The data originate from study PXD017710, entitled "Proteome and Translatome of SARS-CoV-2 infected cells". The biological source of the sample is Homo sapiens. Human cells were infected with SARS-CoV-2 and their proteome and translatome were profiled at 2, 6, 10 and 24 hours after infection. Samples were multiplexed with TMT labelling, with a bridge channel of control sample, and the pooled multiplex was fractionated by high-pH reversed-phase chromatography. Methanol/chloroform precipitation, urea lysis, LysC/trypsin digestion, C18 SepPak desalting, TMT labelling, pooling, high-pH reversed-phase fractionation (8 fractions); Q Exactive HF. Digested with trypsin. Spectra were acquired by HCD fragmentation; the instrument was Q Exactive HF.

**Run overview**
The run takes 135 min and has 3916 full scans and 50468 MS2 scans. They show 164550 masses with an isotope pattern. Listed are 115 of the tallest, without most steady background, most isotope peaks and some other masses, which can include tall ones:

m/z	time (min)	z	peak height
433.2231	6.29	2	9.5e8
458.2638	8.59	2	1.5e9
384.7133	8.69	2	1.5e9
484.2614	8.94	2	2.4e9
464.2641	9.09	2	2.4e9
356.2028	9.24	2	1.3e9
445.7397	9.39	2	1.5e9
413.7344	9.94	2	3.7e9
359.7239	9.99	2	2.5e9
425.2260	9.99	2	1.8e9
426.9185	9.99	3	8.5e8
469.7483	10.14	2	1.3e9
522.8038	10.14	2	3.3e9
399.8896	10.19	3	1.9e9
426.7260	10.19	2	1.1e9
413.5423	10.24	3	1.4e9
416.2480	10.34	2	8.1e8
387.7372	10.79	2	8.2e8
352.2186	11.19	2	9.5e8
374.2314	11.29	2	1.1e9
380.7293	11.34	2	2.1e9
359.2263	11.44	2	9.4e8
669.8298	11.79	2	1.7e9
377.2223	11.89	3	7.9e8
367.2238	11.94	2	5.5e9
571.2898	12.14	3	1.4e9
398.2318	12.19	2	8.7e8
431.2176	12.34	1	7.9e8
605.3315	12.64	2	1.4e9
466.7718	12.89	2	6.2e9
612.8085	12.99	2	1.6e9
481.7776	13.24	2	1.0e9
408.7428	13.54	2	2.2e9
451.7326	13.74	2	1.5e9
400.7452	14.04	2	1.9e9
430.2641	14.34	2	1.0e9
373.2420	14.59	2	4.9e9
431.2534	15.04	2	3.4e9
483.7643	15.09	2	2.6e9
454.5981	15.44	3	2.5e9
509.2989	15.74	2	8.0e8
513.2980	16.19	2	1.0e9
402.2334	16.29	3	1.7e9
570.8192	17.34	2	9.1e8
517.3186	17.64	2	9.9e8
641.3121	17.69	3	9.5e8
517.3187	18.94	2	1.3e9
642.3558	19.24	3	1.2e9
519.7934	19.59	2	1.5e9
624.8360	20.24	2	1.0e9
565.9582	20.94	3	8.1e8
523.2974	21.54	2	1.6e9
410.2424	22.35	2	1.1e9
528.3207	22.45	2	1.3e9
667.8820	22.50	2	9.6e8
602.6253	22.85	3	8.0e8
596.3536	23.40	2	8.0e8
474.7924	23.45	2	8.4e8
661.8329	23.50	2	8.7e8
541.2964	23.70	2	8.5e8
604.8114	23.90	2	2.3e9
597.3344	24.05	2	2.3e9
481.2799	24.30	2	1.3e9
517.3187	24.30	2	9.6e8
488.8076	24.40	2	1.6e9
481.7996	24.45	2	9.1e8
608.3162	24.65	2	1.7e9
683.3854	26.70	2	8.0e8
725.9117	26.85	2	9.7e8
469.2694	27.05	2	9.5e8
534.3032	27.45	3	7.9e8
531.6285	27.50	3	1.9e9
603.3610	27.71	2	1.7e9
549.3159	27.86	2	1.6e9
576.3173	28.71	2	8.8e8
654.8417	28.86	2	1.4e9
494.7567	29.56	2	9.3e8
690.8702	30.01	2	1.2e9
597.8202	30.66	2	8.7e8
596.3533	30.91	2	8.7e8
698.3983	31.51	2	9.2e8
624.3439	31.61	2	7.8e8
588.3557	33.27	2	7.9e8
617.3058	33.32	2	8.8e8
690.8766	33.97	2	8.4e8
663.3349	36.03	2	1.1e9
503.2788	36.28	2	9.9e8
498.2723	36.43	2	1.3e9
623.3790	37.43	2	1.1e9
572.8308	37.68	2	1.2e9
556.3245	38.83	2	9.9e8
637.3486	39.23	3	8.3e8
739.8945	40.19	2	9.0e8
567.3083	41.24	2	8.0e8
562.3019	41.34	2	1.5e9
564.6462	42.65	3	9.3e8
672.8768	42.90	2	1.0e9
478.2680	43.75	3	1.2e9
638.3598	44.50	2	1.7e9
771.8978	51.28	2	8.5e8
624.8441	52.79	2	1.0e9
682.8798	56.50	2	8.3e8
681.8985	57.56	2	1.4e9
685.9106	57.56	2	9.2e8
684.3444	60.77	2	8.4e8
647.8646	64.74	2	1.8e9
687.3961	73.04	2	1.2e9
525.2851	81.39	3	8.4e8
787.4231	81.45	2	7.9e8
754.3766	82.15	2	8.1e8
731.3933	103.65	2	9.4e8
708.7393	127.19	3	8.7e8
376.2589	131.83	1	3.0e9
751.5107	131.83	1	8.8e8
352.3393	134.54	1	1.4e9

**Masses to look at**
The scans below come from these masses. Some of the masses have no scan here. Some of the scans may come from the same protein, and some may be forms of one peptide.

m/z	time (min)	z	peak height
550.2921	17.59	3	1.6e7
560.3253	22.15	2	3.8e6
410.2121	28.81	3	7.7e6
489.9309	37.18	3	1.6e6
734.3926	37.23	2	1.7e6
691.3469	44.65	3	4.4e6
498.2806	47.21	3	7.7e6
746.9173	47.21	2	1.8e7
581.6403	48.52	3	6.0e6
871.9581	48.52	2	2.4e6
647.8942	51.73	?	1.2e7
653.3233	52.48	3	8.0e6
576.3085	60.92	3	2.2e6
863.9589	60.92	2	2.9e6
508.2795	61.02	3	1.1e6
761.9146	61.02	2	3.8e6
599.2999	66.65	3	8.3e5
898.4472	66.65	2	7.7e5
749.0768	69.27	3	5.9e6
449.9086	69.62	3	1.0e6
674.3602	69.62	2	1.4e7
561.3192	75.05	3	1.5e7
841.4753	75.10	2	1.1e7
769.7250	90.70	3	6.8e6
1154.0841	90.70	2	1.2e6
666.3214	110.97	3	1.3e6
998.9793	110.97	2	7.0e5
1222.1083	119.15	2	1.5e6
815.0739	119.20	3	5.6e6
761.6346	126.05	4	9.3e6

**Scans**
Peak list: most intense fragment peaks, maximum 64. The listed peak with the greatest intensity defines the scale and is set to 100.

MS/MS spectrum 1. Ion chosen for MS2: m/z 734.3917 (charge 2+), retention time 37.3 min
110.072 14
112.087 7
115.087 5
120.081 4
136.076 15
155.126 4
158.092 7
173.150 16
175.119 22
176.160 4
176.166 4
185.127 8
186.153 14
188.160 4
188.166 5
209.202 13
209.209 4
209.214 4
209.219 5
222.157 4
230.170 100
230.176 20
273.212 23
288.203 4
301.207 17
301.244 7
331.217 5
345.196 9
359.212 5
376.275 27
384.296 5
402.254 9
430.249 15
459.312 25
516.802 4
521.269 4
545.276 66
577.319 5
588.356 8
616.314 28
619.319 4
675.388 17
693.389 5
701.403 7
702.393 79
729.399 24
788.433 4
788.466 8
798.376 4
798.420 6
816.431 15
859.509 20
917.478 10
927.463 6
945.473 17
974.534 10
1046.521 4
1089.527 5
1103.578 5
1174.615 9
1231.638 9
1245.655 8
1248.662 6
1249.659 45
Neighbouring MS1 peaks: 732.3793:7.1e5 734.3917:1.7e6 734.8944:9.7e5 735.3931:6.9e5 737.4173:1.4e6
Explained peaks: {"y_1 +K(tmt)": 376.275, "b_1 +(tmt)-A": 301.207, "b_2 +E": 430.249, "b_3 +D": 545.276, "b_4 +A": 616.314, "b_5 +L": 729.399, "b_6 +S": 816.431, "b_7 +E": 945.473, "y_2-CH4SO": 459.312, "y_3-CH4SO": 588.356, "y_4-CH4SO": 675.388, "y_5-CH4SO": 788.466, "y_6-CH4SO": 859.509, "y_7-CH4SO": 974.534, "y_8-CH4SO": 1103.578, "b_6-H2O": 798.420, "b_7-H2O": 927.463, "a_1": 273.212, "a_2": 402.254, "a_5": 701.403, "a_6": 788.433, "a_7": 917.478, "precursor-CH4SO(2+)": 702.393, "tag ion": 230.170}
Best candidate: (tmt)-AEDALSEM(ox)K(tmt)
Estimated probability: 0.99

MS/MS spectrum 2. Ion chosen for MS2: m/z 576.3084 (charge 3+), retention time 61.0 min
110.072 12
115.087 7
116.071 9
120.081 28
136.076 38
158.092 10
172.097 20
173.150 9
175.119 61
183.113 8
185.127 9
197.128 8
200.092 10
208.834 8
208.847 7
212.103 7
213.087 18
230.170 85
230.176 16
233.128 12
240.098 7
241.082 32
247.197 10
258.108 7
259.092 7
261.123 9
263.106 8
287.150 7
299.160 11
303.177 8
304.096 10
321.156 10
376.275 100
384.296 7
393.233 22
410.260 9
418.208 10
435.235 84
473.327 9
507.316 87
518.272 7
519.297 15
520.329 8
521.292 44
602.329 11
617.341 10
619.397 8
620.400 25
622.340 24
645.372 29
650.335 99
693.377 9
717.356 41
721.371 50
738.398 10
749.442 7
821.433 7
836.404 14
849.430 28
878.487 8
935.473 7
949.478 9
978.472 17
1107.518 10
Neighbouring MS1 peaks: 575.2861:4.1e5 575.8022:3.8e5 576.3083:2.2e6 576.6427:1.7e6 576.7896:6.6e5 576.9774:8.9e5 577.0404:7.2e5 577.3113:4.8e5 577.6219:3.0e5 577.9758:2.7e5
Explained peaks: {"y_1 +K(tmt)": 376.275, "y_2 +M": 507.316, "y_3 +I": 620.400, "y_4 +E": 749.442, "y_5 +E": 878.487, "b_1 +(tmt)-Y": 393.233, "b_2 +Q": 521.292, "b_3 +E": 650.335, "b_4 +A": 721.371, "b_5 +Q": 849.430, "b_6 +E": 978.472, "b_7 +E": 1107.518, "a_3": 622.340, "a_4": 693.377, "a_5": 821.433, "QE-H2O internal": 240.098, "EE-H2O internal": 241.082, "QE internal": 258.108, "EE internal": 259.092, "imm Y": 136.076, "tag ion": 230.170}
Best candidate: (tmt)-YQEAQEEIMK(tmt)
Estimated probability: 0.99

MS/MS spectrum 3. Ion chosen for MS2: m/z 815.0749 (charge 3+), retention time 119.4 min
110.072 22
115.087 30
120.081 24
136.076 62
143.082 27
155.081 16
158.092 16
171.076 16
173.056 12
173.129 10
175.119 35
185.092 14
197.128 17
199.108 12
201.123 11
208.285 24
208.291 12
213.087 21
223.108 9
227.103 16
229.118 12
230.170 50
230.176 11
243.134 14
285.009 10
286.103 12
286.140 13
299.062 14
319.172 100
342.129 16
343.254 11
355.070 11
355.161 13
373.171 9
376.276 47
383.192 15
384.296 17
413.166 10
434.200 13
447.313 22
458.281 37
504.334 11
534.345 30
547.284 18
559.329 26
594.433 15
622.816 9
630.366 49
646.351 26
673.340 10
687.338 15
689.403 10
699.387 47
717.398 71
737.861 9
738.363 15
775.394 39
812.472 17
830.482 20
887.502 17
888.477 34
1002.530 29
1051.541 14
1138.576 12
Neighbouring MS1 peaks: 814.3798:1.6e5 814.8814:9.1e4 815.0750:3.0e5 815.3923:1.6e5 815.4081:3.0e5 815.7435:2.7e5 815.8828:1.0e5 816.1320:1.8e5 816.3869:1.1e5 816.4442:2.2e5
Explained peaks: {"y_1 +R": 175.119, "y_3 +GS": 319.172, "y_4 +D": 434.200, "y_5 +L": 547.284, "y_6 +V": 646.351, "y_7 +E": 775.394, "y_8 +I": 888.477, "y_9 +Y": 1051.541, "y_10 +S": 1138.576, "b_1 +(tmt)-I": 343.254, "b_2 +D": 458.281, "b_3 +T": 559.329, "b_4 +A": 630.366, "b_5 +S": 717.398, "b_6 +L": 830.482, "b_7 +G": 887.502, "b_8 +D": 1002.530, "y_1-NH3": 158.092, "b_5-H2O": 699.387, "b_6-H2O": 812.472, "a_5": 689.403, "GD internal": 173.056, "SL-CO internal": 173.129, "SL internal": 201.123, "EV internal": 229.118, "IE internal": 243.134, "LGD internal": 286.140, "SLGD internal": 373.171, "imm Y": 136.076, "tag ion": 230.170}
Best candidate: (tmt)-IDTASLGDSTDSYIEVLDGSR
Estimated probability: 0.99

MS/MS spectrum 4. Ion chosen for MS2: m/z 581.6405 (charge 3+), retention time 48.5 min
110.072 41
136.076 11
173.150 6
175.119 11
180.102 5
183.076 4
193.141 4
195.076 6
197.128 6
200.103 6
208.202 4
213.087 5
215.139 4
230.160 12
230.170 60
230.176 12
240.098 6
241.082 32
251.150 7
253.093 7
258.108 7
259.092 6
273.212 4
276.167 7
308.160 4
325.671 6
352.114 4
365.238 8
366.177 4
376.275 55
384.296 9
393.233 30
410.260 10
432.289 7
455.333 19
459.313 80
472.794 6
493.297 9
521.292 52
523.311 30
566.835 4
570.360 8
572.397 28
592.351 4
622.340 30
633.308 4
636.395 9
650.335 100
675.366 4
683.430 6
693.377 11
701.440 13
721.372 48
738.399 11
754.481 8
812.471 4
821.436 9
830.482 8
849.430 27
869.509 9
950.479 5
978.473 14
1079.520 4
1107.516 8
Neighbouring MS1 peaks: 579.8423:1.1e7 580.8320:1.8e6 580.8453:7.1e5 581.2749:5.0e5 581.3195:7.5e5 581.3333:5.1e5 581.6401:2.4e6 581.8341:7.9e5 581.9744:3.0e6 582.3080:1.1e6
Compared with scan 2, the neutral mass is about 16.00 Da heavier. The peaks in common include that scan's b_1, b_2, b_3, b_4, b_5, b_6, b_7 and y_1. Moved by the same mass: that scan's y_2 to 523.311, y_3 to 636.395.
Explained peaks: {"y_1 +K(tmt)": 376.275, "y_2 +M(ox)": 523.311, "y_3 +I": 636.395, "b_1 +(tmt)-Y": 393.233, "b_2 +Q": 521.292, "b_3 +E": 650.335, "b_4 +A": 721.372, "b_5 +Q": 849.430, "b_6 +E": 978.473, "b_7 +E": 1107.516, "y_2-CH4SO": 459.313, "y_3-CH4SO": 572.397, "y_4-CH4SO": 701.440, "y_5-CH4SO": 830.482, "b_3-NH3": 633.308, "a_1": 365.238, "a_2": 493.297, "a_3": 622.340, "a_4": 693.377, "a_5": 821.436, "a_6": 950.479, "a_7": 1079.520, "AQ internal": 200.103, "QE-H2O internal": 240.098, "EE-H2O internal": 241.082, "QE internal": 258.108, "EE internal": 259.092, "imm Y": 136.076, "tag ion": 230.170}
Best candidate: (tmt)-YQEAQEEIM(ox)K(tmt)
Estimated probability: 0.99

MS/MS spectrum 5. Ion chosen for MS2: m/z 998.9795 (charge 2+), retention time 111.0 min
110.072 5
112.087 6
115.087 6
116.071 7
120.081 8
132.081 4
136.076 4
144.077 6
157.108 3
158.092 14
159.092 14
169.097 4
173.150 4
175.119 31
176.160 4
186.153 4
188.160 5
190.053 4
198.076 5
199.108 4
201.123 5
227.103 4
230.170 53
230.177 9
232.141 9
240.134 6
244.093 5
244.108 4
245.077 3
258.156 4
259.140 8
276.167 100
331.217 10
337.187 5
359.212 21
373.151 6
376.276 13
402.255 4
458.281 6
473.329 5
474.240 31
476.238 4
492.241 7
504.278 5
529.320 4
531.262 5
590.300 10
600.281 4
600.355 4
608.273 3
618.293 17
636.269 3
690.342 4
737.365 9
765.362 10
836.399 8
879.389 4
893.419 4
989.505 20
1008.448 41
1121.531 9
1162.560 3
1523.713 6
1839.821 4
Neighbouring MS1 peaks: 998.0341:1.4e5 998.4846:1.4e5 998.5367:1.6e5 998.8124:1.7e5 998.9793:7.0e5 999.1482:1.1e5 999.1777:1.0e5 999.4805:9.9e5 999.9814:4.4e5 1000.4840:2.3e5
Explained peaks: {"y_1 +R": 175.119, "y_2 +T": 276.167, "y_4 +ID": 504.278, "y_6 +GE": 690.342, "y_8 +IW": 989.505, "y_14": 1523.713, "b_1 +(tmt)-E": 359.212, "b_2 +D": 474.240, "b_3 +G": 531.262, "b_4 +S": 618.293, "b_5 +F": 765.362, "b_6 +A": 836.399, "b_7 +G": 893.419, "b_8 +D": 1008.448, "b_9 +I": 1121.531, "y_1-H2O": 157.108, "y_1-NH3": 158.092, "y_2-H2O": 258.156, "y_2-NH3": 259.140, "b_4-H2O": 600.281, "a_1": 331.217, "a_4": 590.300, "a_5": 737.365, "AGD internal": 244.093, "WG internal": 244.108, "WGE internal": 373.151, "imm R-NH3": 112.087, "imm F": 120.081, "imm W": 159.092, "tag ion": 230.170}
Best candidate: (tmt)-EDGSFAGDIWGEIDTR
Estimated probability: 0.99

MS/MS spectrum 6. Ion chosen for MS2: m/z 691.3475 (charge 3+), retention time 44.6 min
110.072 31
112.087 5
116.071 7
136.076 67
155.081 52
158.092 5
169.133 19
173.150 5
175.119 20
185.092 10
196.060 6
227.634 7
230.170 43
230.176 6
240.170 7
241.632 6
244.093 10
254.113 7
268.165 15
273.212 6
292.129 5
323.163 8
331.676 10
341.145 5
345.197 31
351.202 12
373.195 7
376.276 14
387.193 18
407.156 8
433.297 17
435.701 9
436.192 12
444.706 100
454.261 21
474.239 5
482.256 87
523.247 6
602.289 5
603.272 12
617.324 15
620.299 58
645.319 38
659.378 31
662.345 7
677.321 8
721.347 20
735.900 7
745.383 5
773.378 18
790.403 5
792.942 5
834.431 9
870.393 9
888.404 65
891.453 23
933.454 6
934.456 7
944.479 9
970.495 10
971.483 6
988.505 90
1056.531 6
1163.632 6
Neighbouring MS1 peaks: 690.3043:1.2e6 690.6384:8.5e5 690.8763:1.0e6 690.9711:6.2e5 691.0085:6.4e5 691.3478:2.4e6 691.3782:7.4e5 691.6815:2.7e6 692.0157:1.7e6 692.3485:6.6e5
Explained peaks: {"y_1 +R": 175.119, "y_5": 523.247, "y_6 +P": 620.299, "y_7 +T": 721.347, "y_8 +I": 834.431, "y_9 +G": 891.453, "y_10 +P": 988.505, "b_1 +(tmt)-D": 345.197, "b_2 +H": 482.256, "b_2(2+)": 241.632, "b_3 +Y": 645.319, "b_3(2+)": 323.163, "b_4 +Q": 773.378, "b_4(2+)": 387.193, "b_5 +D": 888.404, "b_5(2+)": 444.706, "y_1-NH3": 158.092, "y_6-H2O": 602.289, "y_6-NH3": 603.272, "y_10-H2O": 970.495, "y_10-NH3": 971.483, "b_5-H2O": 870.393, "b_5-H2O(2+)": 435.701, "b_5-NH3(2+)": 436.192, "a_2": 454.261, "a_3": 617.324, "a_4": 745.383, "PG internal": 155.081, "PS internal": 185.092, "QD internal": 244.093, "PGI internal": 268.165, "YQ internal": 292.129, "QDP internal": 341.145, "PVPG internal": 351.202, "YQD internal": 407.156, "imm H": 110.072, "imm R-NH3": 112.087, "imm Y": 136.076, "tag ion": 230.170}
Best candidate: (tmt)-DHYQDPVPGITPSSSSR
Estimated probability: 0.99

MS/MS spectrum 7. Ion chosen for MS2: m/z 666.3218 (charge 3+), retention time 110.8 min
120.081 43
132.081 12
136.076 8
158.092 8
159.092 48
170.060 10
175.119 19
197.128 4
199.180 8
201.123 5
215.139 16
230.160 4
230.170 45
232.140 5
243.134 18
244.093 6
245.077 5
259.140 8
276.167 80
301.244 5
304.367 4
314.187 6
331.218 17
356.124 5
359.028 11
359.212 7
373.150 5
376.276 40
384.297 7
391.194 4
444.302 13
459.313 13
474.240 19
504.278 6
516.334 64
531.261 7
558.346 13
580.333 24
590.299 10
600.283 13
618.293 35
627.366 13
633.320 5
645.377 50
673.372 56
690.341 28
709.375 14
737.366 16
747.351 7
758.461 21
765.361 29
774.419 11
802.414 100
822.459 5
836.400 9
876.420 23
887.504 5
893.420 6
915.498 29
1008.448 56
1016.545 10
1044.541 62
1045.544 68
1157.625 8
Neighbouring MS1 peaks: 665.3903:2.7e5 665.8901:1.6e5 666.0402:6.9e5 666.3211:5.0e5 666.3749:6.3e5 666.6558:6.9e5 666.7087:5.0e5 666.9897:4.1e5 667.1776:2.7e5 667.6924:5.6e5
Same neutral mass as scan 5, in a different charge state and at about the same time. Recurring here: scan 5's b_5, b_6, b_7, b_8, y_1, y_2, y_4 and y_6.
Explained peaks: {"y_1 +R": 175.119, "y_2 +T": 276.167, "y_3 +D": 391.194, "y_4 +I": 504.278, "y_5 +E": 633.320, "y_6 +G": 690.341, "y_7 +W": 876.420, "b_1 +(tmt)-E": 359.212, "b_2 +D": 474.240, "b_3 +G": 531.261, "b_4 +S": 618.293, "b_5 +F": 765.361, "b_6 +A": 836.400, "b_7 +G": 893.420, "b_8 +D": 1008.448, "y_1-NH3": 158.092, "y_2-NH3": 259.140, "b_4-H2O": 600.283, "b_5-H2O": 747.351, "a_1": 331.218, "a_4": 590.299, "a_5": 737.366, "AGD internal": 244.093, "WGE internal": 373.150, "imm F": 120.081, "imm W": 159.092, "tag ion": 230.170}
Best candidate: (tmt)-EDGSFAGDIWGEIDTR
Estimated probability: 0.99

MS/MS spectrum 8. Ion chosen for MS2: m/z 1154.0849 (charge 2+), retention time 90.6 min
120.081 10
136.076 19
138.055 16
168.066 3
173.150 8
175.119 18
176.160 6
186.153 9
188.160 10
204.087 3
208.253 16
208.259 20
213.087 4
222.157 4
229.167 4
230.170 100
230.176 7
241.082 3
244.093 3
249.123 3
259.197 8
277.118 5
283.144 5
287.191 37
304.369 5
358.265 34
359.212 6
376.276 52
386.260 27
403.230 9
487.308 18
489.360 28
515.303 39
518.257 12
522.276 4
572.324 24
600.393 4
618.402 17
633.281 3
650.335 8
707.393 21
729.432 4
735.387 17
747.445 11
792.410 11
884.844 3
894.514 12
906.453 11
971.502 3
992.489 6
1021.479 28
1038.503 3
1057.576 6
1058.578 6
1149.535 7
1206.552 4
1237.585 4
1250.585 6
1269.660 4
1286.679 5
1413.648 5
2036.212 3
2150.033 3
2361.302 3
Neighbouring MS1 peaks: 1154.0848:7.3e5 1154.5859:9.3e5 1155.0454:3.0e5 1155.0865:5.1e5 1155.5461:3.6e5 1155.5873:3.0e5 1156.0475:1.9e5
Explained peaks: {"y_1 +K(tmt)": 376.276, "y_2 +I": 489.360, "y_3 +E": 618.402, "y_4 +E": 747.445, "y_5 +F": 894.514, "y_6 +Y": 1057.576, "y_8 +QT": 1286.679, "b_1 +(tmt)-G": 287.191, "b_2 +V": 386.260, "b_3 +E": 515.303, "b_4 +G": 572.324, "b_5 +Y": 735.387, "b_6 +G": 792.410, "b_7 +N": 906.453, "b_8 +D": 1021.479, "b_9 +Q": 1149.535, "b_10 +T": 1250.585, "b_11 +Y": 1413.648, "y_3-H2O": 600.393, "y_4-H2O": 729.432, "y_8-NH3": 1269.660, "a_1": 259.197, "a_2": 358.265, "a_3": 487.308, "a_5": 707.393, "DQ internal": 244.093, "FE-CO internal": 249.123, "FE internal": 277.118, "imm F": 120.081, "imm Y": 136.076, "tag ion": 230.170, "y_6 isotope": 1058.578}
Best candidate: (tmt)-GVEGYGNDQTYFEEIK(tmt)
Estimated probability: 0.99

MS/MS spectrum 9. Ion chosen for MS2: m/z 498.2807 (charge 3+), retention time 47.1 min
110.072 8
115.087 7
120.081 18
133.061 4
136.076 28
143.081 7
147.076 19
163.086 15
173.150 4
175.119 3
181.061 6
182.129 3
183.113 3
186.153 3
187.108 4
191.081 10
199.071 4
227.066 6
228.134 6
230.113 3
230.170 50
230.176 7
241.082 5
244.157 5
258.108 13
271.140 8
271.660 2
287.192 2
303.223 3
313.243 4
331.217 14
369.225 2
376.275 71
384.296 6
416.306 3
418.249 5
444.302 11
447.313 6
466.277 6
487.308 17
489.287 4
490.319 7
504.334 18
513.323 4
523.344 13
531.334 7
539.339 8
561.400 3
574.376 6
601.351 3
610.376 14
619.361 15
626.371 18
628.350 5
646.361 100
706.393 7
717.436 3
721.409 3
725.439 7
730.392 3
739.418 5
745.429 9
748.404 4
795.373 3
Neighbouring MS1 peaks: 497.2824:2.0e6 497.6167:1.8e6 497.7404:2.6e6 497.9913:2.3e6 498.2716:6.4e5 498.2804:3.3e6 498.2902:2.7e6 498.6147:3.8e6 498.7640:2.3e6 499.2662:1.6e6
Explained peaks: {"y_1 +K(tmt)": 376.275, "y_2 +Q": 504.334, "y_3 +D": 619.361, "y_4 +E": 748.404, "b_1 +(tmt)-T": 331.217, "b_2 +L": 444.302, "b_3 +S": 531.334, "b_4 +D": 646.361, "b_5 +V": 745.429, "y_2-NH3": 487.308, "y_2-NH3(2+)": 244.157, "y_3-H2O": 601.351, "y_4-H2O": 730.392, "b_3-H2O": 513.323, "b_4-H2O": 628.350, "a_1": 303.223, "a_2": 416.306, "a_5": 717.436, "tag ion": 230.170}
Best candidate: (tmt)-TLSDVEDQK(tmt)
Estimated probability: 0.99

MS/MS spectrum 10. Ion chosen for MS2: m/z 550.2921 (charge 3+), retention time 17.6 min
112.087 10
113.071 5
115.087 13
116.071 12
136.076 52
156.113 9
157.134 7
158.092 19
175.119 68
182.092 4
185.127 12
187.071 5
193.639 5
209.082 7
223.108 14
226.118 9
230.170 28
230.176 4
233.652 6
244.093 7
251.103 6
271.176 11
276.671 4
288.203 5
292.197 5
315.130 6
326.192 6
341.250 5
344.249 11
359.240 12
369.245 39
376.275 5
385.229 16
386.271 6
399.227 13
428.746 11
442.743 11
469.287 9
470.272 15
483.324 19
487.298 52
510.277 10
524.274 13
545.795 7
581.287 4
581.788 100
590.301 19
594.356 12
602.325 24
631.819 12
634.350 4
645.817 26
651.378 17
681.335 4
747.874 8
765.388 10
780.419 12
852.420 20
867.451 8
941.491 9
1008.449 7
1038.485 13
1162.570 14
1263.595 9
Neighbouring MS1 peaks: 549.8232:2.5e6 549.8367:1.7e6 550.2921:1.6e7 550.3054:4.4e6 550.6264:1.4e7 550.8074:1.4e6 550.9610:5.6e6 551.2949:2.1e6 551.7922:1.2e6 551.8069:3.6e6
Explained peaks: {"y_1 +R": 175.119, "y_2 +I": 288.203, "y_3 +A": 359.240, "y_4 +Q": 487.298, "y_5 +D": 602.325, "y_6 +Y": 765.388, "y_7 +S": 852.420, "y_9 +GE": 1038.485, "y_11 +PQ": 1263.595, "b_1 +(tmt)-R": 386.271, "b_1(2+)": 193.639, "b_2 +P": 483.324, "b_5(2+) +QGE": 399.227, "b_6(2+) +S": 442.743, "b_7(2+) +Y": 524.274, "b_8 +D": 1162.570, "b_8(2+)": 581.788, "b_9(2+) +Q": 645.817, "b_10(2+) +A": 681.335, "y_1-NH3": 158.092, "y_2-NH3": 271.176, "y_4-H2O": 469.287, "y_4-NH3": 470.272, "b_2-NH3(2+)": 233.652, "b_3-NH3": 594.356, "b_4-NH3": 651.378, "b_4-NH3(2+)": 326.192, "b_5-NH3": 780.419, "b_6-NH3": 867.451, "AI-CO internal": 157.134, "AI internal": 185.127, "GE internal": 187.071, "SY-CO internal": 223.108, "PQ internal": 226.118, "DQ internal": 244.093, "SY internal": 251.103, "QGE internal": 315.130, "imm R-NH3": 112.087, "imm Y": 136.076, "tag ion": 230.170}
Best candidate: (tmt)-RPQGESYDQAIR
Estimated probability: 0.99

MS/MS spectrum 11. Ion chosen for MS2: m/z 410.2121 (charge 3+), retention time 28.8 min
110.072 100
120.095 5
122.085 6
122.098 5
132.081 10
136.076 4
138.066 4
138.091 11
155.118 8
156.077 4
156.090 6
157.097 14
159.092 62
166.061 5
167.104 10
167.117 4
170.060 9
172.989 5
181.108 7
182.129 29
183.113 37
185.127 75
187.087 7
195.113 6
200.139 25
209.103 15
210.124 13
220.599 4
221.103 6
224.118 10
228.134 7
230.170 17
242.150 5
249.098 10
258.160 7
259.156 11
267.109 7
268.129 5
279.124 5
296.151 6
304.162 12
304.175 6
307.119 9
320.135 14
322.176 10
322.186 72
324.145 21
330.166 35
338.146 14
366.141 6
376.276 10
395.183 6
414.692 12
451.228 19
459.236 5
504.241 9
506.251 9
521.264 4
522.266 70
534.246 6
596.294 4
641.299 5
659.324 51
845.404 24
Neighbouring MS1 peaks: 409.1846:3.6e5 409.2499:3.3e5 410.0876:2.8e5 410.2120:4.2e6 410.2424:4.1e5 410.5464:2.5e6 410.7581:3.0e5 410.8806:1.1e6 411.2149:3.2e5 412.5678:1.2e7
Explained peaks: none made
Best candidate: no reliable match

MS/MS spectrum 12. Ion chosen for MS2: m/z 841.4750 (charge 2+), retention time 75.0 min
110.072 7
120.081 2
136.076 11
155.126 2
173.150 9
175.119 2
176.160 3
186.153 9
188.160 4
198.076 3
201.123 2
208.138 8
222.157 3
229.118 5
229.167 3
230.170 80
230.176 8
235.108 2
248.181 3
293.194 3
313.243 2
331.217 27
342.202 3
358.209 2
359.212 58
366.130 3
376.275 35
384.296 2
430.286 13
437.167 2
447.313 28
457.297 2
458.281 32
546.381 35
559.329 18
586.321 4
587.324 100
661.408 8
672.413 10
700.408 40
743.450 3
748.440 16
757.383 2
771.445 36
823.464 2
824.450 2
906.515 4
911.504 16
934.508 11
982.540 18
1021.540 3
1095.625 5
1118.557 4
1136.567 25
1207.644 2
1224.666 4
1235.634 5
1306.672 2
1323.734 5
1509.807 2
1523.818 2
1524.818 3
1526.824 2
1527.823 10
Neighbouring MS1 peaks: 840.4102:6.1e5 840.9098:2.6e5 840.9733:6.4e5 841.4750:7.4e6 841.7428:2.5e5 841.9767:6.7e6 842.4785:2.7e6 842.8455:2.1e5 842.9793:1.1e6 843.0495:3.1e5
Explained peaks: {"y_1 +K(tmt)": 376.275, "y_2 +A": 447.313, "y_3 +V": 546.381, "y_4 +D": 661.408, "y_5 +S": 748.440, "y_6 +Y": 911.504, "y_7 +A": 982.540, "y_8 +I": 1095.625, "y_9 +E": 1224.666, "y_10 +V": 1323.734, "b_1 +(tmt)-E": 359.212, "b_2 +V": 458.281, "b_3 +E": 587.324, "b_4 +I": 700.408, "b_5 +A": 771.445, "b_6 +Y": 934.508, "b_7 +S": 1021.540, "b_8 +D": 1136.567, "b_9 +V": 1235.634, "b_10 +A": 1306.672, "y_9-NH3": 1207.644, "b_8-H2O": 1118.557, "a_1": 331.217, "a_2": 430.286, "a_3": 559.329, "a_4": 672.413, "a_5": 743.450, "a_6": 906.515, "VE-CO internal": 201.123, "VE internal": 229.118, "AY internal": 235.108, "VEI internal": 342.202, "YSD internal": 366.130, "AYSD internal": 437.167, "imm Y": 136.076, "tag ion": 230.170}
Best candidate: (tmt)-EVEIAYSDVAK(tmt)
Estimated probability: 0.99

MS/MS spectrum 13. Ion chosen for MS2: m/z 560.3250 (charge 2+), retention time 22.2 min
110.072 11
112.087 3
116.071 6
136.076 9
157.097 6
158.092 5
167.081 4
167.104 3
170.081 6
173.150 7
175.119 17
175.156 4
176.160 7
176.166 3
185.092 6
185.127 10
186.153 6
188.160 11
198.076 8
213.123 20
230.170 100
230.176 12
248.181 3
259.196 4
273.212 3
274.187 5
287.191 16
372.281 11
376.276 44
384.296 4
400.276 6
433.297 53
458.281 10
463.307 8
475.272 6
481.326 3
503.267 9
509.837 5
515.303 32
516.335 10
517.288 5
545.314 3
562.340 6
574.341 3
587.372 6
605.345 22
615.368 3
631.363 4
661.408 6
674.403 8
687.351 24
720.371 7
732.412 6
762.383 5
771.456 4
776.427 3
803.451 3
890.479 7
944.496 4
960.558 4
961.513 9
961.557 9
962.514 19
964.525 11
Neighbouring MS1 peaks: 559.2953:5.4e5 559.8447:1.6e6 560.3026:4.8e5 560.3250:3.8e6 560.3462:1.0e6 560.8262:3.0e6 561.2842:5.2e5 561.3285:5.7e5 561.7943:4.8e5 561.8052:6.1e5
Explained peaks: {"y_1 +K(tmt)": 376.276, "y_2 +G": 433.297, "y_4 +GN(deam)": 605.345, "y_5 +D": 720.371, "b_1 +(tmt)-G": 287.191, "b_2 +I": 400.276, "b_3 +D": 515.303, "b_5 +GN(deam)": 687.351, "a_1": 259.196, "a_2": 372.281, "tag ion": 230.170}
Best candidate: (tmt)-GIDGN(deam)GK(tmt)
Estimated probability: 0.95

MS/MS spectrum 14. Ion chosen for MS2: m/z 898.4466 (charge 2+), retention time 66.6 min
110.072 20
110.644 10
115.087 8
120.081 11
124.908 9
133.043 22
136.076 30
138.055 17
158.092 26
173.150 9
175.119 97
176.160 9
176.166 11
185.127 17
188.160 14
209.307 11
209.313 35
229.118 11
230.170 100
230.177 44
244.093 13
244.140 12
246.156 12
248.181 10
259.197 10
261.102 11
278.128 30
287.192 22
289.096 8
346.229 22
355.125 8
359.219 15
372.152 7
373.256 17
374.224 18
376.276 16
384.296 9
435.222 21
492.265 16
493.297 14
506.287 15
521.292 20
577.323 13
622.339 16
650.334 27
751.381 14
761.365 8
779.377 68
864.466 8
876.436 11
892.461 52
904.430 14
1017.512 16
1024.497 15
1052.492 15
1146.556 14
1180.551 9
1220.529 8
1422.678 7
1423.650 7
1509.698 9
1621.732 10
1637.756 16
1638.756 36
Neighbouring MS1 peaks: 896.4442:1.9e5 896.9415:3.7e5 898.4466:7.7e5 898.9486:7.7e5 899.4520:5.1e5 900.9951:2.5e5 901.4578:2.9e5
Explained peaks: {"y_1 +R": 175.119, "y_3 +VV": 373.256, "y_7": 904.430, "y_8 +L": 1017.512, "y_9 +E": 1146.556, "y_11 +FE": 1422.678, "y_12 +S": 1509.698, "b_1 +(tmt)-G": 287.192, "b_2 +S": 374.224, "b_3 +F": 521.292, "b_4 +E": 650.334, "b_5 +E": 779.377, "b_6 +L": 892.461, "b_7 +C(cam)": 1052.492, "b_8 +Q": 1180.551, "y_1-NH3": 158.092, "b_5-H2O": 761.365, "a_1": 259.197, "a_2": 346.229, "a_3": 493.297, "a_4": 622.339, "a_5": 751.381, "a_6": 864.466, "a_7": 1024.497, "Q(deam)V internal": 229.118, "NQ(deam) internal": 244.093, "C(cam)Q-CO internal": 261.102, "C(cam)Q internal": 289.096, "QNQ(deam) internal": 372.152, "imm F": 120.081, "imm C(cam)": 133.043, "tag ion": 230.170}
Best candidate: (tmt)-GSFEELC(cam)QNQ(deam)VVR
Estimated probability: 0.85
Other candidates: (tmt)-GSFEELC(cam)QN(deam)QVVR (prob. 0.10)
The site of the modification is ambiguous.

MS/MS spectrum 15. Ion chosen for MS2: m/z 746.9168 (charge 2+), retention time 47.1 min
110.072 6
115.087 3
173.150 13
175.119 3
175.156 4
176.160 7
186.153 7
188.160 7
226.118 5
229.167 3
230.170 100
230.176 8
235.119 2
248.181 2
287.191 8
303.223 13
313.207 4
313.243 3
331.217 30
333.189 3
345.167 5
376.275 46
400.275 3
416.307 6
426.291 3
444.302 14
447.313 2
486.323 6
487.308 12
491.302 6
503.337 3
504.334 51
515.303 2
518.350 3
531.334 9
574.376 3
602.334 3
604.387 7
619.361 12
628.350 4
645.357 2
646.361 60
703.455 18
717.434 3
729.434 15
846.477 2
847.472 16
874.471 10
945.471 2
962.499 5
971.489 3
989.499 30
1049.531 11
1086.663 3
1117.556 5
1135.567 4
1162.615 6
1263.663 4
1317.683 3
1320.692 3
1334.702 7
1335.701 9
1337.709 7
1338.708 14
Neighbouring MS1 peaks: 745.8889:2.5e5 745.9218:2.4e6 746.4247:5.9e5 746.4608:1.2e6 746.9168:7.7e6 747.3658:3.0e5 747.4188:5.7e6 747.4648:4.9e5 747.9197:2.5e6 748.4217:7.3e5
The same neutral mass as scan 9, in a different charge state and at about the same time. The peaks in common include that scan's b_1, b_2, b_3, b_4, y_1, y_2 and y_3.
Explained peaks: {"y_1 +K(tmt)": 376.275, "y_2 +Q": 504.334, "y_3 +D": 619.361, "y_5 +VE": 847.472, "y_6 +D": 962.499, "y_7 +S": 1049.531, "y_8 +L": 1162.615, "b_1 +(tmt)-T": 331.217, "b_2 +L": 444.302, "b_3 +S": 531.334, "b_4 +D": 646.361, "b_6 +VE": 874.471, "b_7 +D": 989.499, "b_8 +Q": 1117.556, "y_2-H2O": 486.323, "y_2-NH3": 487.308, "y_3-NH3": 602.334, "y_6-NH3": 945.471, "b_2-H2O": 426.291, "b_4-H2O": 628.350, "b_7-H2O": 971.489, "a_1": 303.223, "a_2": 416.307, "a_3": 503.337, "a_6": 846.477, "tag ion": 230.170}
Best candidate: (tmt)-TLSDVEDQK(tmt)
Estimated probability: 0.99

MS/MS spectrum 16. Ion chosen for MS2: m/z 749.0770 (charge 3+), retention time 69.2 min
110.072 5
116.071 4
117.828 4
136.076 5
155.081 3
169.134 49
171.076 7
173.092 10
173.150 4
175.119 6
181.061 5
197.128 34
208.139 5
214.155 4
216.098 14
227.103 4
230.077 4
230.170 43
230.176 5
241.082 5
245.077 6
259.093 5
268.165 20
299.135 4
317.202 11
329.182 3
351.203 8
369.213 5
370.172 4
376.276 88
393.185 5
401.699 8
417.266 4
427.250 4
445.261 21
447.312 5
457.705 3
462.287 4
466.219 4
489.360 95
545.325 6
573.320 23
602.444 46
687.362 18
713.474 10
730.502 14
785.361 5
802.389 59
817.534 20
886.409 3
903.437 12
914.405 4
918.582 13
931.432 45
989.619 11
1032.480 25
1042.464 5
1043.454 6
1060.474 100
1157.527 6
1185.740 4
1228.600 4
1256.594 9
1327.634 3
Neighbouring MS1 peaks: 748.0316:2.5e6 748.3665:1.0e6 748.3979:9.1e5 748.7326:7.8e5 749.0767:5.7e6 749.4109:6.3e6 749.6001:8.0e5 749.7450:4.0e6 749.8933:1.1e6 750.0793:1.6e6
Explained peaks: {"y_1 +K(tmt)": 376.276, "y_2 +L": 489.360, "y_3 +L": 602.444, "y_4 +Q": 730.502, "y_5 +S": 817.534, "y_6 +T": 918.582, "y_7 +A": 989.619, "y_9 +PV": 1185.740, "b_1 +(tmt)-S": 317.202, "b_2 +Q": 445.261, "b_3 +Q": 573.320, "b_4 +N": 687.362, "b_5 +D": 802.389, "b_6 +E": 931.432, "b_7 +E": 1060.474, "b_8 +P": 1157.527, "b_9 +V": 1256.594, "b_10 +A": 1327.634, "y_4-NH3": 713.474, "b_2-H2O": 427.250, "b_5-NH3": 785.361, "b_6-NH3": 914.405, "b_7-H2O": 1042.464, "b_7-NH3": 1043.454, "a_2": 417.266, "a_3": 545.325, "a_6": 903.437, "a_7": 1032.480, "a_9": 1228.600, "AT-H2O internal": 155.081, "PV-CO internal": 169.134, "AT internal": 173.092, "PV internal": 197.128, "SQ internal": 216.098, "EP internal": 227.103, "ND internal": 230.077, "EE-H2O internal": 241.082, "DE internal": 245.077, "EE internal": 259.093, "PVA internal": 268.165, "SQL internal": 329.182, "PVAT internal": 369.213, "tag ion": 230.170}
Best candidate: (tmt)-SQQNDEEPVATSQLLK(tmt)
Estimated probability: 0.99

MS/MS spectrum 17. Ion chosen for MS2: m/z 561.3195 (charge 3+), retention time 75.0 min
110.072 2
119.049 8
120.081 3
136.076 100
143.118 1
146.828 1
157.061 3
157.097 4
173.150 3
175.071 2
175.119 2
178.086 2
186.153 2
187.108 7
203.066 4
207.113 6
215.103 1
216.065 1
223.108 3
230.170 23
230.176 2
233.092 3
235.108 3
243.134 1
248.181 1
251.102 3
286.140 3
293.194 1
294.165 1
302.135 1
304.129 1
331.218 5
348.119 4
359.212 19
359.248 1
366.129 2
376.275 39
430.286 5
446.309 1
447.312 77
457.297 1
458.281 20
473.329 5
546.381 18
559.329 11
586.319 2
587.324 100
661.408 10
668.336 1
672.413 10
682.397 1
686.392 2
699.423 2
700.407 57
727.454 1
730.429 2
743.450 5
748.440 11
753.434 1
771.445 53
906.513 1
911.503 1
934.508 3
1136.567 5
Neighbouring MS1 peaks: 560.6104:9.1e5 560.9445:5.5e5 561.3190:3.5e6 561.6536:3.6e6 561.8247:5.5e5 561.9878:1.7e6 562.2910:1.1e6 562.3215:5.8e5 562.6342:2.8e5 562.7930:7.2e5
Same neutral mass as scan 12, in a different charge state and at about the same time. Shared peaks include that scan's b_6, b_8, y_1, y_2, y_3, y_4, y_5 and y_6.
Explained peaks: {"y_1 +K(tmt)": 376.275, "y_2 +A": 447.312, "y_3 +V": 546.381, "y_4 +D": 661.408, "y_5 +S": 748.440, "y_6 +Y": 911.503, "b_1 +(tmt)-E": 359.212, "b_2 +V": 458.281, "b_3 +E": 587.324, "b_4 +I": 700.407, "b_5 +A": 771.445, "b_6 +Y": 934.508, "b_8 +SD": 1136.567, "y_1-NH3": 359.248, "y_5-H2O": 730.429, "b_4-H2O": 682.397, "b_5-H2O": 753.434, "a_1": 331.218, "a_2": 430.286, "a_3": 559.329, "a_4": 672.413, "a_5": 743.450, "a_6": 906.513, "SD-CO internal": 175.071, "DV-CO internal": 187.108, "SD internal": 203.066, "AY-CO internal": 207.113, "DV internal": 215.103, "YS-CO internal": 223.108, "YS-H2O internal": 233.092, "AY internal": 235.108, "EI internal": 243.134, "YS internal": 251.102, "DVA internal": 286.140, "SDV internal": 302.135, "YSD-H2O internal": 348.119, "YSD internal": 366.129, "imm Y": 136.076, "tag ion": 230.170}
Best candidate: (tmt)-EVEIAYSDVAK(tmt)
Estimated probability: 0.99

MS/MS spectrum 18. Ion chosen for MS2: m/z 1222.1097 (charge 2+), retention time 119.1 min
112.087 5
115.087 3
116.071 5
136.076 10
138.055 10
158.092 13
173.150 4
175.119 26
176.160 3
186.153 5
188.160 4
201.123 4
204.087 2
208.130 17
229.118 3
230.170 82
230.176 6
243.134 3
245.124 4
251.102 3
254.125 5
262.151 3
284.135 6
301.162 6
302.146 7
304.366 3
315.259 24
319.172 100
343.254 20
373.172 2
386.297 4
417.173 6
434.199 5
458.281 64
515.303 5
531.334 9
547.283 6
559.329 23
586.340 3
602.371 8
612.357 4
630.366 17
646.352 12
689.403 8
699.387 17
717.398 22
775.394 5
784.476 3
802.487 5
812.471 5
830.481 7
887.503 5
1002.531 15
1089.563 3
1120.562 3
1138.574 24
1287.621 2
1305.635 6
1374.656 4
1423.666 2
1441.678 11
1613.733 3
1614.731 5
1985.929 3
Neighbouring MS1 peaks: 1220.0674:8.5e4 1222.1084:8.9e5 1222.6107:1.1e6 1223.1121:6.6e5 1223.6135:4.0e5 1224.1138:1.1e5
The same neutral mass as scan 3, at another charge and at about the same time. Shared peaks include that scan's b_8, y_1, y_3, y_4, y_5, y_6, y_7 and y_10.
Explained peaks: {"y_1 +R": 175.119, "y_2 +S": 262.151, "y_3 +G": 319.172, "y_4 +D": 434.199, "y_5 +L": 547.283, "y_6 +V": 646.352, "y_7 +E": 775.394, "y_10 +SYI": 1138.574, "y_13 +STD": 1441.678, "y_15 +GD": 1613.733, "y_19": 1985.929, "b_1 +(tmt)-I": 343.254, "b_2 +D": 458.281, "b_3 +T": 559.329, "b_4 +A": 630.366, "b_5 +S": 717.398, "b_6 +L": 830.481, "b_7 +G": 887.503, "b_8 +D": 1002.531, "b_9 +S": 1089.563, "b_11 +TD": 1305.635, "y_1-NH3": 158.092, "y_2-NH3": 245.124, "y_3-H2O": 301.162, "y_3-NH3": 302.146, "y_4-NH3": 417.173, "y_10-H2O": 1120.562, "y_13-H2O": 1423.666, "b_4-H2O": 612.357, "b_5-H2O": 699.387, "b_6-H2O": 812.471, "b_11-H2O": 1287.621, "b_12-H2O": 1374.656, "a_1": 315.259, "a_3": 531.334, "a_4": 602.371, "a_5": 689.403, "a_6": 802.487, "SL internal": 201.123, "EV internal": 229.118, "IE internal": 243.134, "SY internal": 251.102, "SLGD internal": 373.172, "imm R-NH3": 112.087, "imm Y": 136.076, "tag ion": 230.170, "y_15 isotope": 1614.731}
Best candidate: (tmt)-IDTASLGDSTDSYIEVLDGSR
Estimated probability: 0.99

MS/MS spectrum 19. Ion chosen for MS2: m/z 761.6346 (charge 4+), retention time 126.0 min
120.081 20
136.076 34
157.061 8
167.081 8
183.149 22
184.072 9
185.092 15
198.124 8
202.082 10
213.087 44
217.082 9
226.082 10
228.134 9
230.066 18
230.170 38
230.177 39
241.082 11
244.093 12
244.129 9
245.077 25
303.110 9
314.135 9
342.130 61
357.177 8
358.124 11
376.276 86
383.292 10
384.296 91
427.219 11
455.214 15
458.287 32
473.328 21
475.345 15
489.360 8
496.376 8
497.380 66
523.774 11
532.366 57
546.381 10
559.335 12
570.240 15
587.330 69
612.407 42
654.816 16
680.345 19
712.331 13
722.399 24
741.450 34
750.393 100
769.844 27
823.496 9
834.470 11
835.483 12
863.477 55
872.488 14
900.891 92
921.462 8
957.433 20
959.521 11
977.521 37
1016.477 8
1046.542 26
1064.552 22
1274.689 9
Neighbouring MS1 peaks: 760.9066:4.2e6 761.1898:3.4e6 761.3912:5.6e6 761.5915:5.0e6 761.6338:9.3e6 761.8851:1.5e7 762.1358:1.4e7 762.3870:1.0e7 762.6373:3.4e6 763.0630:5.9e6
Explained peaks: {"y_1 +K(tmt)": 376.276, "y_2 +V": 475.345, "y_3 +G": 532.366, "y_17(3+)": 750.393, "b_4": 680.345, "b_7 +DRL": 1064.552, "b_9(2+) +ED": 654.816, "b_10(2+) +D": 712.331, "b_11(2+) +D": 769.844, "b_13(2+) +FD": 900.891, "b_14(2+) +L": 957.433, "b_7-H2O": 1046.542, "b_7-H2O(2+)": 523.774, "ENL internal": 357.177, "imm F": 120.081, "tag ion": 230.170}
Best candidate: (tmt)-TSFDDRLEDDDFDLIEENLGVK(tmt)
Estimated probability: 0.99

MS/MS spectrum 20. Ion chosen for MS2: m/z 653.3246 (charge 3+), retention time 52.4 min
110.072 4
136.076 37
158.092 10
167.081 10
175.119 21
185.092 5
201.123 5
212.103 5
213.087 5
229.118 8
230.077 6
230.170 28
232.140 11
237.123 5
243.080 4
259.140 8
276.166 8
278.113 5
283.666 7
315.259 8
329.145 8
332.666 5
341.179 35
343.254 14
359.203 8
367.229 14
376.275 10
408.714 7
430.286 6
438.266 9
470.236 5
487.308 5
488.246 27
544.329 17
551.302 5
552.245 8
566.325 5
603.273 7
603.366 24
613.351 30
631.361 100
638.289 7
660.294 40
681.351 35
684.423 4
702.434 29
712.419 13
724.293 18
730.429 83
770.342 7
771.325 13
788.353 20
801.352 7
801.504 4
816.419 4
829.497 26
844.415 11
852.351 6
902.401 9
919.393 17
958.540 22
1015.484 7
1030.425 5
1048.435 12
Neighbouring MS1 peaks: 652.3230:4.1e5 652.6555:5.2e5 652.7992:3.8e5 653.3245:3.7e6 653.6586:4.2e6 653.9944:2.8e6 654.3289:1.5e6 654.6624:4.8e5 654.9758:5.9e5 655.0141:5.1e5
Explained peaks: {"y_1 +R": 175.119, "y_2 +G": 232.140, "y_5 +NYE": 638.289, "y_6 +Y": 801.352, "y_7 +T": 902.401, "y_8 +L": 1015.484, "b_1 +(tmt)-H": 367.229, "b_2 +A": 438.266, "b_3 +Q": 566.325, "b_3(2+)": 283.666, "b_4 +D": 681.351, "b_4(2+)": 341.179, "b_5 +Y": 844.415, "y_1-NH3": 158.092, "b_4-NH3(2+)": 332.666, "a_5": 816.419, "imm H": 110.072, "imm Y": 136.076, "tag ion": 230.170}
Best candidate: (tmt)-HAQDYVLTYNYEGR
Estimated probability: 0.99

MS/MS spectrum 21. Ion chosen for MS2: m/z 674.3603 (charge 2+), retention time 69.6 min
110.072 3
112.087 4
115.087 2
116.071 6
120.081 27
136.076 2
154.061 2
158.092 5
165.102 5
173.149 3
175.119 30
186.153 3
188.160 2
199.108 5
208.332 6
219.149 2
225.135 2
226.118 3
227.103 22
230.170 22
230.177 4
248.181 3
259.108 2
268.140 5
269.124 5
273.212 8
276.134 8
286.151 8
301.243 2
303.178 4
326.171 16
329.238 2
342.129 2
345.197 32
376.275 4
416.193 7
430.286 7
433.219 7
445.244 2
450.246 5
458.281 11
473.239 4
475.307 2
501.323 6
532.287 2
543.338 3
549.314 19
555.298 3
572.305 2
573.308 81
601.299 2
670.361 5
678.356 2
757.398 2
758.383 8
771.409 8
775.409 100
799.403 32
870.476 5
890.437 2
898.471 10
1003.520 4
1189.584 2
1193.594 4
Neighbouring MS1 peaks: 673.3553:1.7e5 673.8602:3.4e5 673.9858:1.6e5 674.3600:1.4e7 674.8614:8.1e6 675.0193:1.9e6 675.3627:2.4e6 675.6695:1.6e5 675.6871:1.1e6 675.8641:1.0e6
Explained peaks: {"y_1 +R": 175.119, "y_2 +Q": 303.178, "y_3 +F": 450.246, "y_4 +V": 549.314, "y_5 +E": 678.356, "y_6 +P": 775.409, "y_7 +D": 890.437, "y_8 +L": 1003.520, "b_1 +(tmt)-D": 345.197, "b_2 +L": 458.281, "b_3 +D": 573.308, "b_4 +P": 670.361, "b_5 +E": 799.403, "b_6 +V": 898.471, "y_1-NH3": 158.092, "y_2-NH3": 286.151, "y_3-NH3": 433.219, "y_4-NH3": 532.287, "y_6-H2O": 757.398, "y_6-NH3": 758.383, "b_3-H2O": 555.298, "a_2": 430.286, "a_5": 771.409, "a_6": 870.476, "PE-CO internal": 199.108, "PE internal": 227.103, "FQ internal": 276.134, "LDP internal": 326.171, "DPE internal": 342.129, "PEVF internal": 473.239, "PEVFQ internal": 601.299, "imm R-NH3": 112.087, "imm F": 120.081, "tag ion": 230.170}
Best candidate: (tmt)-DLDPEVFQR
Estimated probability: 0.99

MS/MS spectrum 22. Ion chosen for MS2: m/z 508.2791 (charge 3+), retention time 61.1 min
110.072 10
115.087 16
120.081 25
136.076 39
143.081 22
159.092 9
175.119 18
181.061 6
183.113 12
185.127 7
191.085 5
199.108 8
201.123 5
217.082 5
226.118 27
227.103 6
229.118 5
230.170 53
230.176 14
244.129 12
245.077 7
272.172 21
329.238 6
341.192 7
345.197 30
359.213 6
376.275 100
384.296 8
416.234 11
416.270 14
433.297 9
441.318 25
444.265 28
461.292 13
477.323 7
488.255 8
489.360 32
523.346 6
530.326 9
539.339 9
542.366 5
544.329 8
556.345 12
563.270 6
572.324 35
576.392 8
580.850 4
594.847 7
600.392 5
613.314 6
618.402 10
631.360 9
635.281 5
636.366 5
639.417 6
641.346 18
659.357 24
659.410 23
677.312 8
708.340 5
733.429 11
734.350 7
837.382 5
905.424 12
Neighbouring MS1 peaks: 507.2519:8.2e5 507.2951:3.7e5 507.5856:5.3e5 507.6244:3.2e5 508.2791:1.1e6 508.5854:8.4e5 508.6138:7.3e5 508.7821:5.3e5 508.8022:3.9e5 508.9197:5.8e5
Explained peaks: {"y_1 +K(tmt)": 376.275, "y_2 +L": 489.360, "y_3 +E": 618.402, "y_4 +D": 733.429, "b_1 +(tmt)-D": 345.197, "b_2 +V": 444.265, "b_3 +Q": 572.324, "b_4 +S": 659.357, "b_6 +MD": 905.424, "y_3-H2O": 600.392, "b_4-H2O": 641.346, "a_2": 416.270, "a_3": 544.329, "a_4": 631.360, "tag ion": 230.170}
Best candidate: (tmt)-DVQSMDELK(tmt)
Estimated probability: 0.99

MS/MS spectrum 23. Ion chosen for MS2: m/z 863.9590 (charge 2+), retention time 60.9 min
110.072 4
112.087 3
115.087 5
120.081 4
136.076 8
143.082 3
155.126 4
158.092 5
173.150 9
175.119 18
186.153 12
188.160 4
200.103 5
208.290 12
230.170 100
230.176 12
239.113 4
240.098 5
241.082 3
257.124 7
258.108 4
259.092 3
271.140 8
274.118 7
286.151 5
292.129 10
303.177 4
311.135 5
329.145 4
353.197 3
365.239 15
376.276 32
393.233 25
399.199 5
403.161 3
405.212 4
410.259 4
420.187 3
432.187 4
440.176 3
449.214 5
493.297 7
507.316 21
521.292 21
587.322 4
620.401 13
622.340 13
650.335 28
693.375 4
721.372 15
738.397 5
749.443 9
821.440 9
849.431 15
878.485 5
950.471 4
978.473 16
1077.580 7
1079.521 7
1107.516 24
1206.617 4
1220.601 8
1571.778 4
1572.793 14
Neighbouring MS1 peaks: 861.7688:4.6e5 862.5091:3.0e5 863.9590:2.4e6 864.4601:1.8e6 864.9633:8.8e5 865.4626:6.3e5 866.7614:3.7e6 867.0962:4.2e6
The same neutral mass as scan 2, at another charge and at about the same time. Shared peaks include that scan's b_5, b_6, b_7, y_1, y_2, y_3, y_4 and y_5.
Explained peaks: {"y_1 +K(tmt)": 376.276, "y_2 +M": 507.316, "y_3 +I": 620.401, "y_4 +E": 749.443, "y_5 +E": 878.485, "y_7 +AQ": 1077.580, "y_8 +E": 1206.617, "b_1 +(tmt)-Y": 393.233, "b_2 +Q": 521.292, "b_3 +E": 650.335, "b_4 +A": 721.372, "b_5 +Q": 849.431, "b_6 +E": 978.473, "b_7 +E": 1107.516, "b_8 +I": 1220.601, "a_1": 365.239, "a_2": 493.297, "a_3": 622.340, "a_4": 693.375, "a_5": 821.440, "a_6": 950.471, "a_7": 1079.521, "AQ internal": 200.103, "QE-H2O internal": 240.098, "EE-H2O internal": 241.082, "QE internal": 258.108, "EE internal": 259.092, "QEA-H2O internal": 311.135, "QEA internal": 329.145, "imm Y": 136.076, "tag ion": 230.170}
Best candidate: (tmt)-YQEAQEEIMK(tmt)
Estimated probability: 0.99

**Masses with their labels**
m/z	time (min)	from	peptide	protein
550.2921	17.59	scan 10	(tmt)-RPQGESYDQAIR	SUPT6H
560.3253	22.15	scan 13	(tmt)-GIDGN(deam)GK(tmt)	UBR4
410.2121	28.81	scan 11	unassigned	-
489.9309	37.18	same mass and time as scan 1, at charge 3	(tmt)-AEDALSEM(ox)K(tmt)	RAI14
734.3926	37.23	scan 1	(tmt)-AEDALSEM(ox)K(tmt)	RAI14
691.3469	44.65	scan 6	(tmt)-DHYQDPVPGITPSSSSR	SUPT6H
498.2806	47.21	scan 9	(tmt)-TLSDVEDQK(tmt)	UBR4
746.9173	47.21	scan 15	(tmt)-TLSDVEDQK(tmt)	UBR4
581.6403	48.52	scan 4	(tmt)-YQEAQEEIM(ox)K(tmt)	RAI14
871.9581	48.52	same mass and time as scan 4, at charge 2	(tmt)-YQEAQEEIM(ox)K(tmt)	RAI14
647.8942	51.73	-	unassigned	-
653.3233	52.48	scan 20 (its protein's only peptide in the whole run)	(tmt)-HAQDYVLTYNYEGR	DSC2 (rests on one peptide)
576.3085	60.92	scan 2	(tmt)-YQEAQEEIMK(tmt)	RAI14
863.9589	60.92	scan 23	(tmt)-YQEAQEEIMK(tmt)	RAI14
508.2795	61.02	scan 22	(tmt)-DVQSMDELK(tmt)	SUPT6H
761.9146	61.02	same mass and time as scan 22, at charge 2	(tmt)-DVQSMDELK(tmt)	SUPT6H
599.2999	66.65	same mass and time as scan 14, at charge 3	(tmt)-GSFEELC(cam)QNQ(deam)VVR (site uncertain)	ACSL5
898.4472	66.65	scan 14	(tmt)-GSFEELC(cam)QNQ(deam)VVR (site uncertain)	ACSL5
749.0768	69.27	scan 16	(tmt)-SQQNDEEPVATSQLLK(tmt)	UBR4
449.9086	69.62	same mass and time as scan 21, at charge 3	(tmt)-DLDPEVFQR	UBR4
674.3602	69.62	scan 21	(tmt)-DLDPEVFQR	UBR4
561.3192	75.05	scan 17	(tmt)-EVEIAYSDVAK(tmt)	CLIC4
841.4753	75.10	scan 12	(tmt)-EVEIAYSDVAK(tmt)	CLIC4
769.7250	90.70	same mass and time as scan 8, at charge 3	(tmt)-GVEGYGNDQTYFEEIK(tmt)	SUPT6H
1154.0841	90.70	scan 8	(tmt)-GVEGYGNDQTYFEEIK(tmt)	SUPT6H
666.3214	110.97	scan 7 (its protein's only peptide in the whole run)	(tmt)-EDGSFAGDIWGEIDTR	RABGGTB (rests on one peptide)
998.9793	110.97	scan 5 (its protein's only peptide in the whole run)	(tmt)-EDGSFAGDIWGEIDTR	RABGGTB (rests on one peptide)
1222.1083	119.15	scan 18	(tmt)-IDTASLGDSTDSYIEVLDGSR	SUPT6H
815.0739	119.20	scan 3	(tmt)-IDTASLGDSTDSYIEVLDGSR	SUPT6H
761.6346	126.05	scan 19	(tmt)-TSFDDRLEDDDFDLIEENLGVK(tmt)	SUPT6H

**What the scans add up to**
- Scans 1, 2, 4 and 23: 2 peptides of Ankycorbin (RAI14, Q9P0K7). These scans cover residues 601-610 and 695-703 of its 980 residues.
- Scans 3, 6, 8, 10, 18, 19 and 22: 6 peptides of Transcription elongation factor SPT6 (SUPT6H, Q7KZ85). These scans cover residues 90-111, 453-461, 675-690, 1037-1057, 1178-1189 and 1513-1529 of its 1726 residues.
- Scans 9, 13, 15, 16 and 21: 4 peptides of E3 ubiquitin-protein ligase UBR4 (UBR4, Q5T4S7). These scans cover residues 166-174, 2564-2572, 3111-3126 and 4079-4085 of its 5183 residues.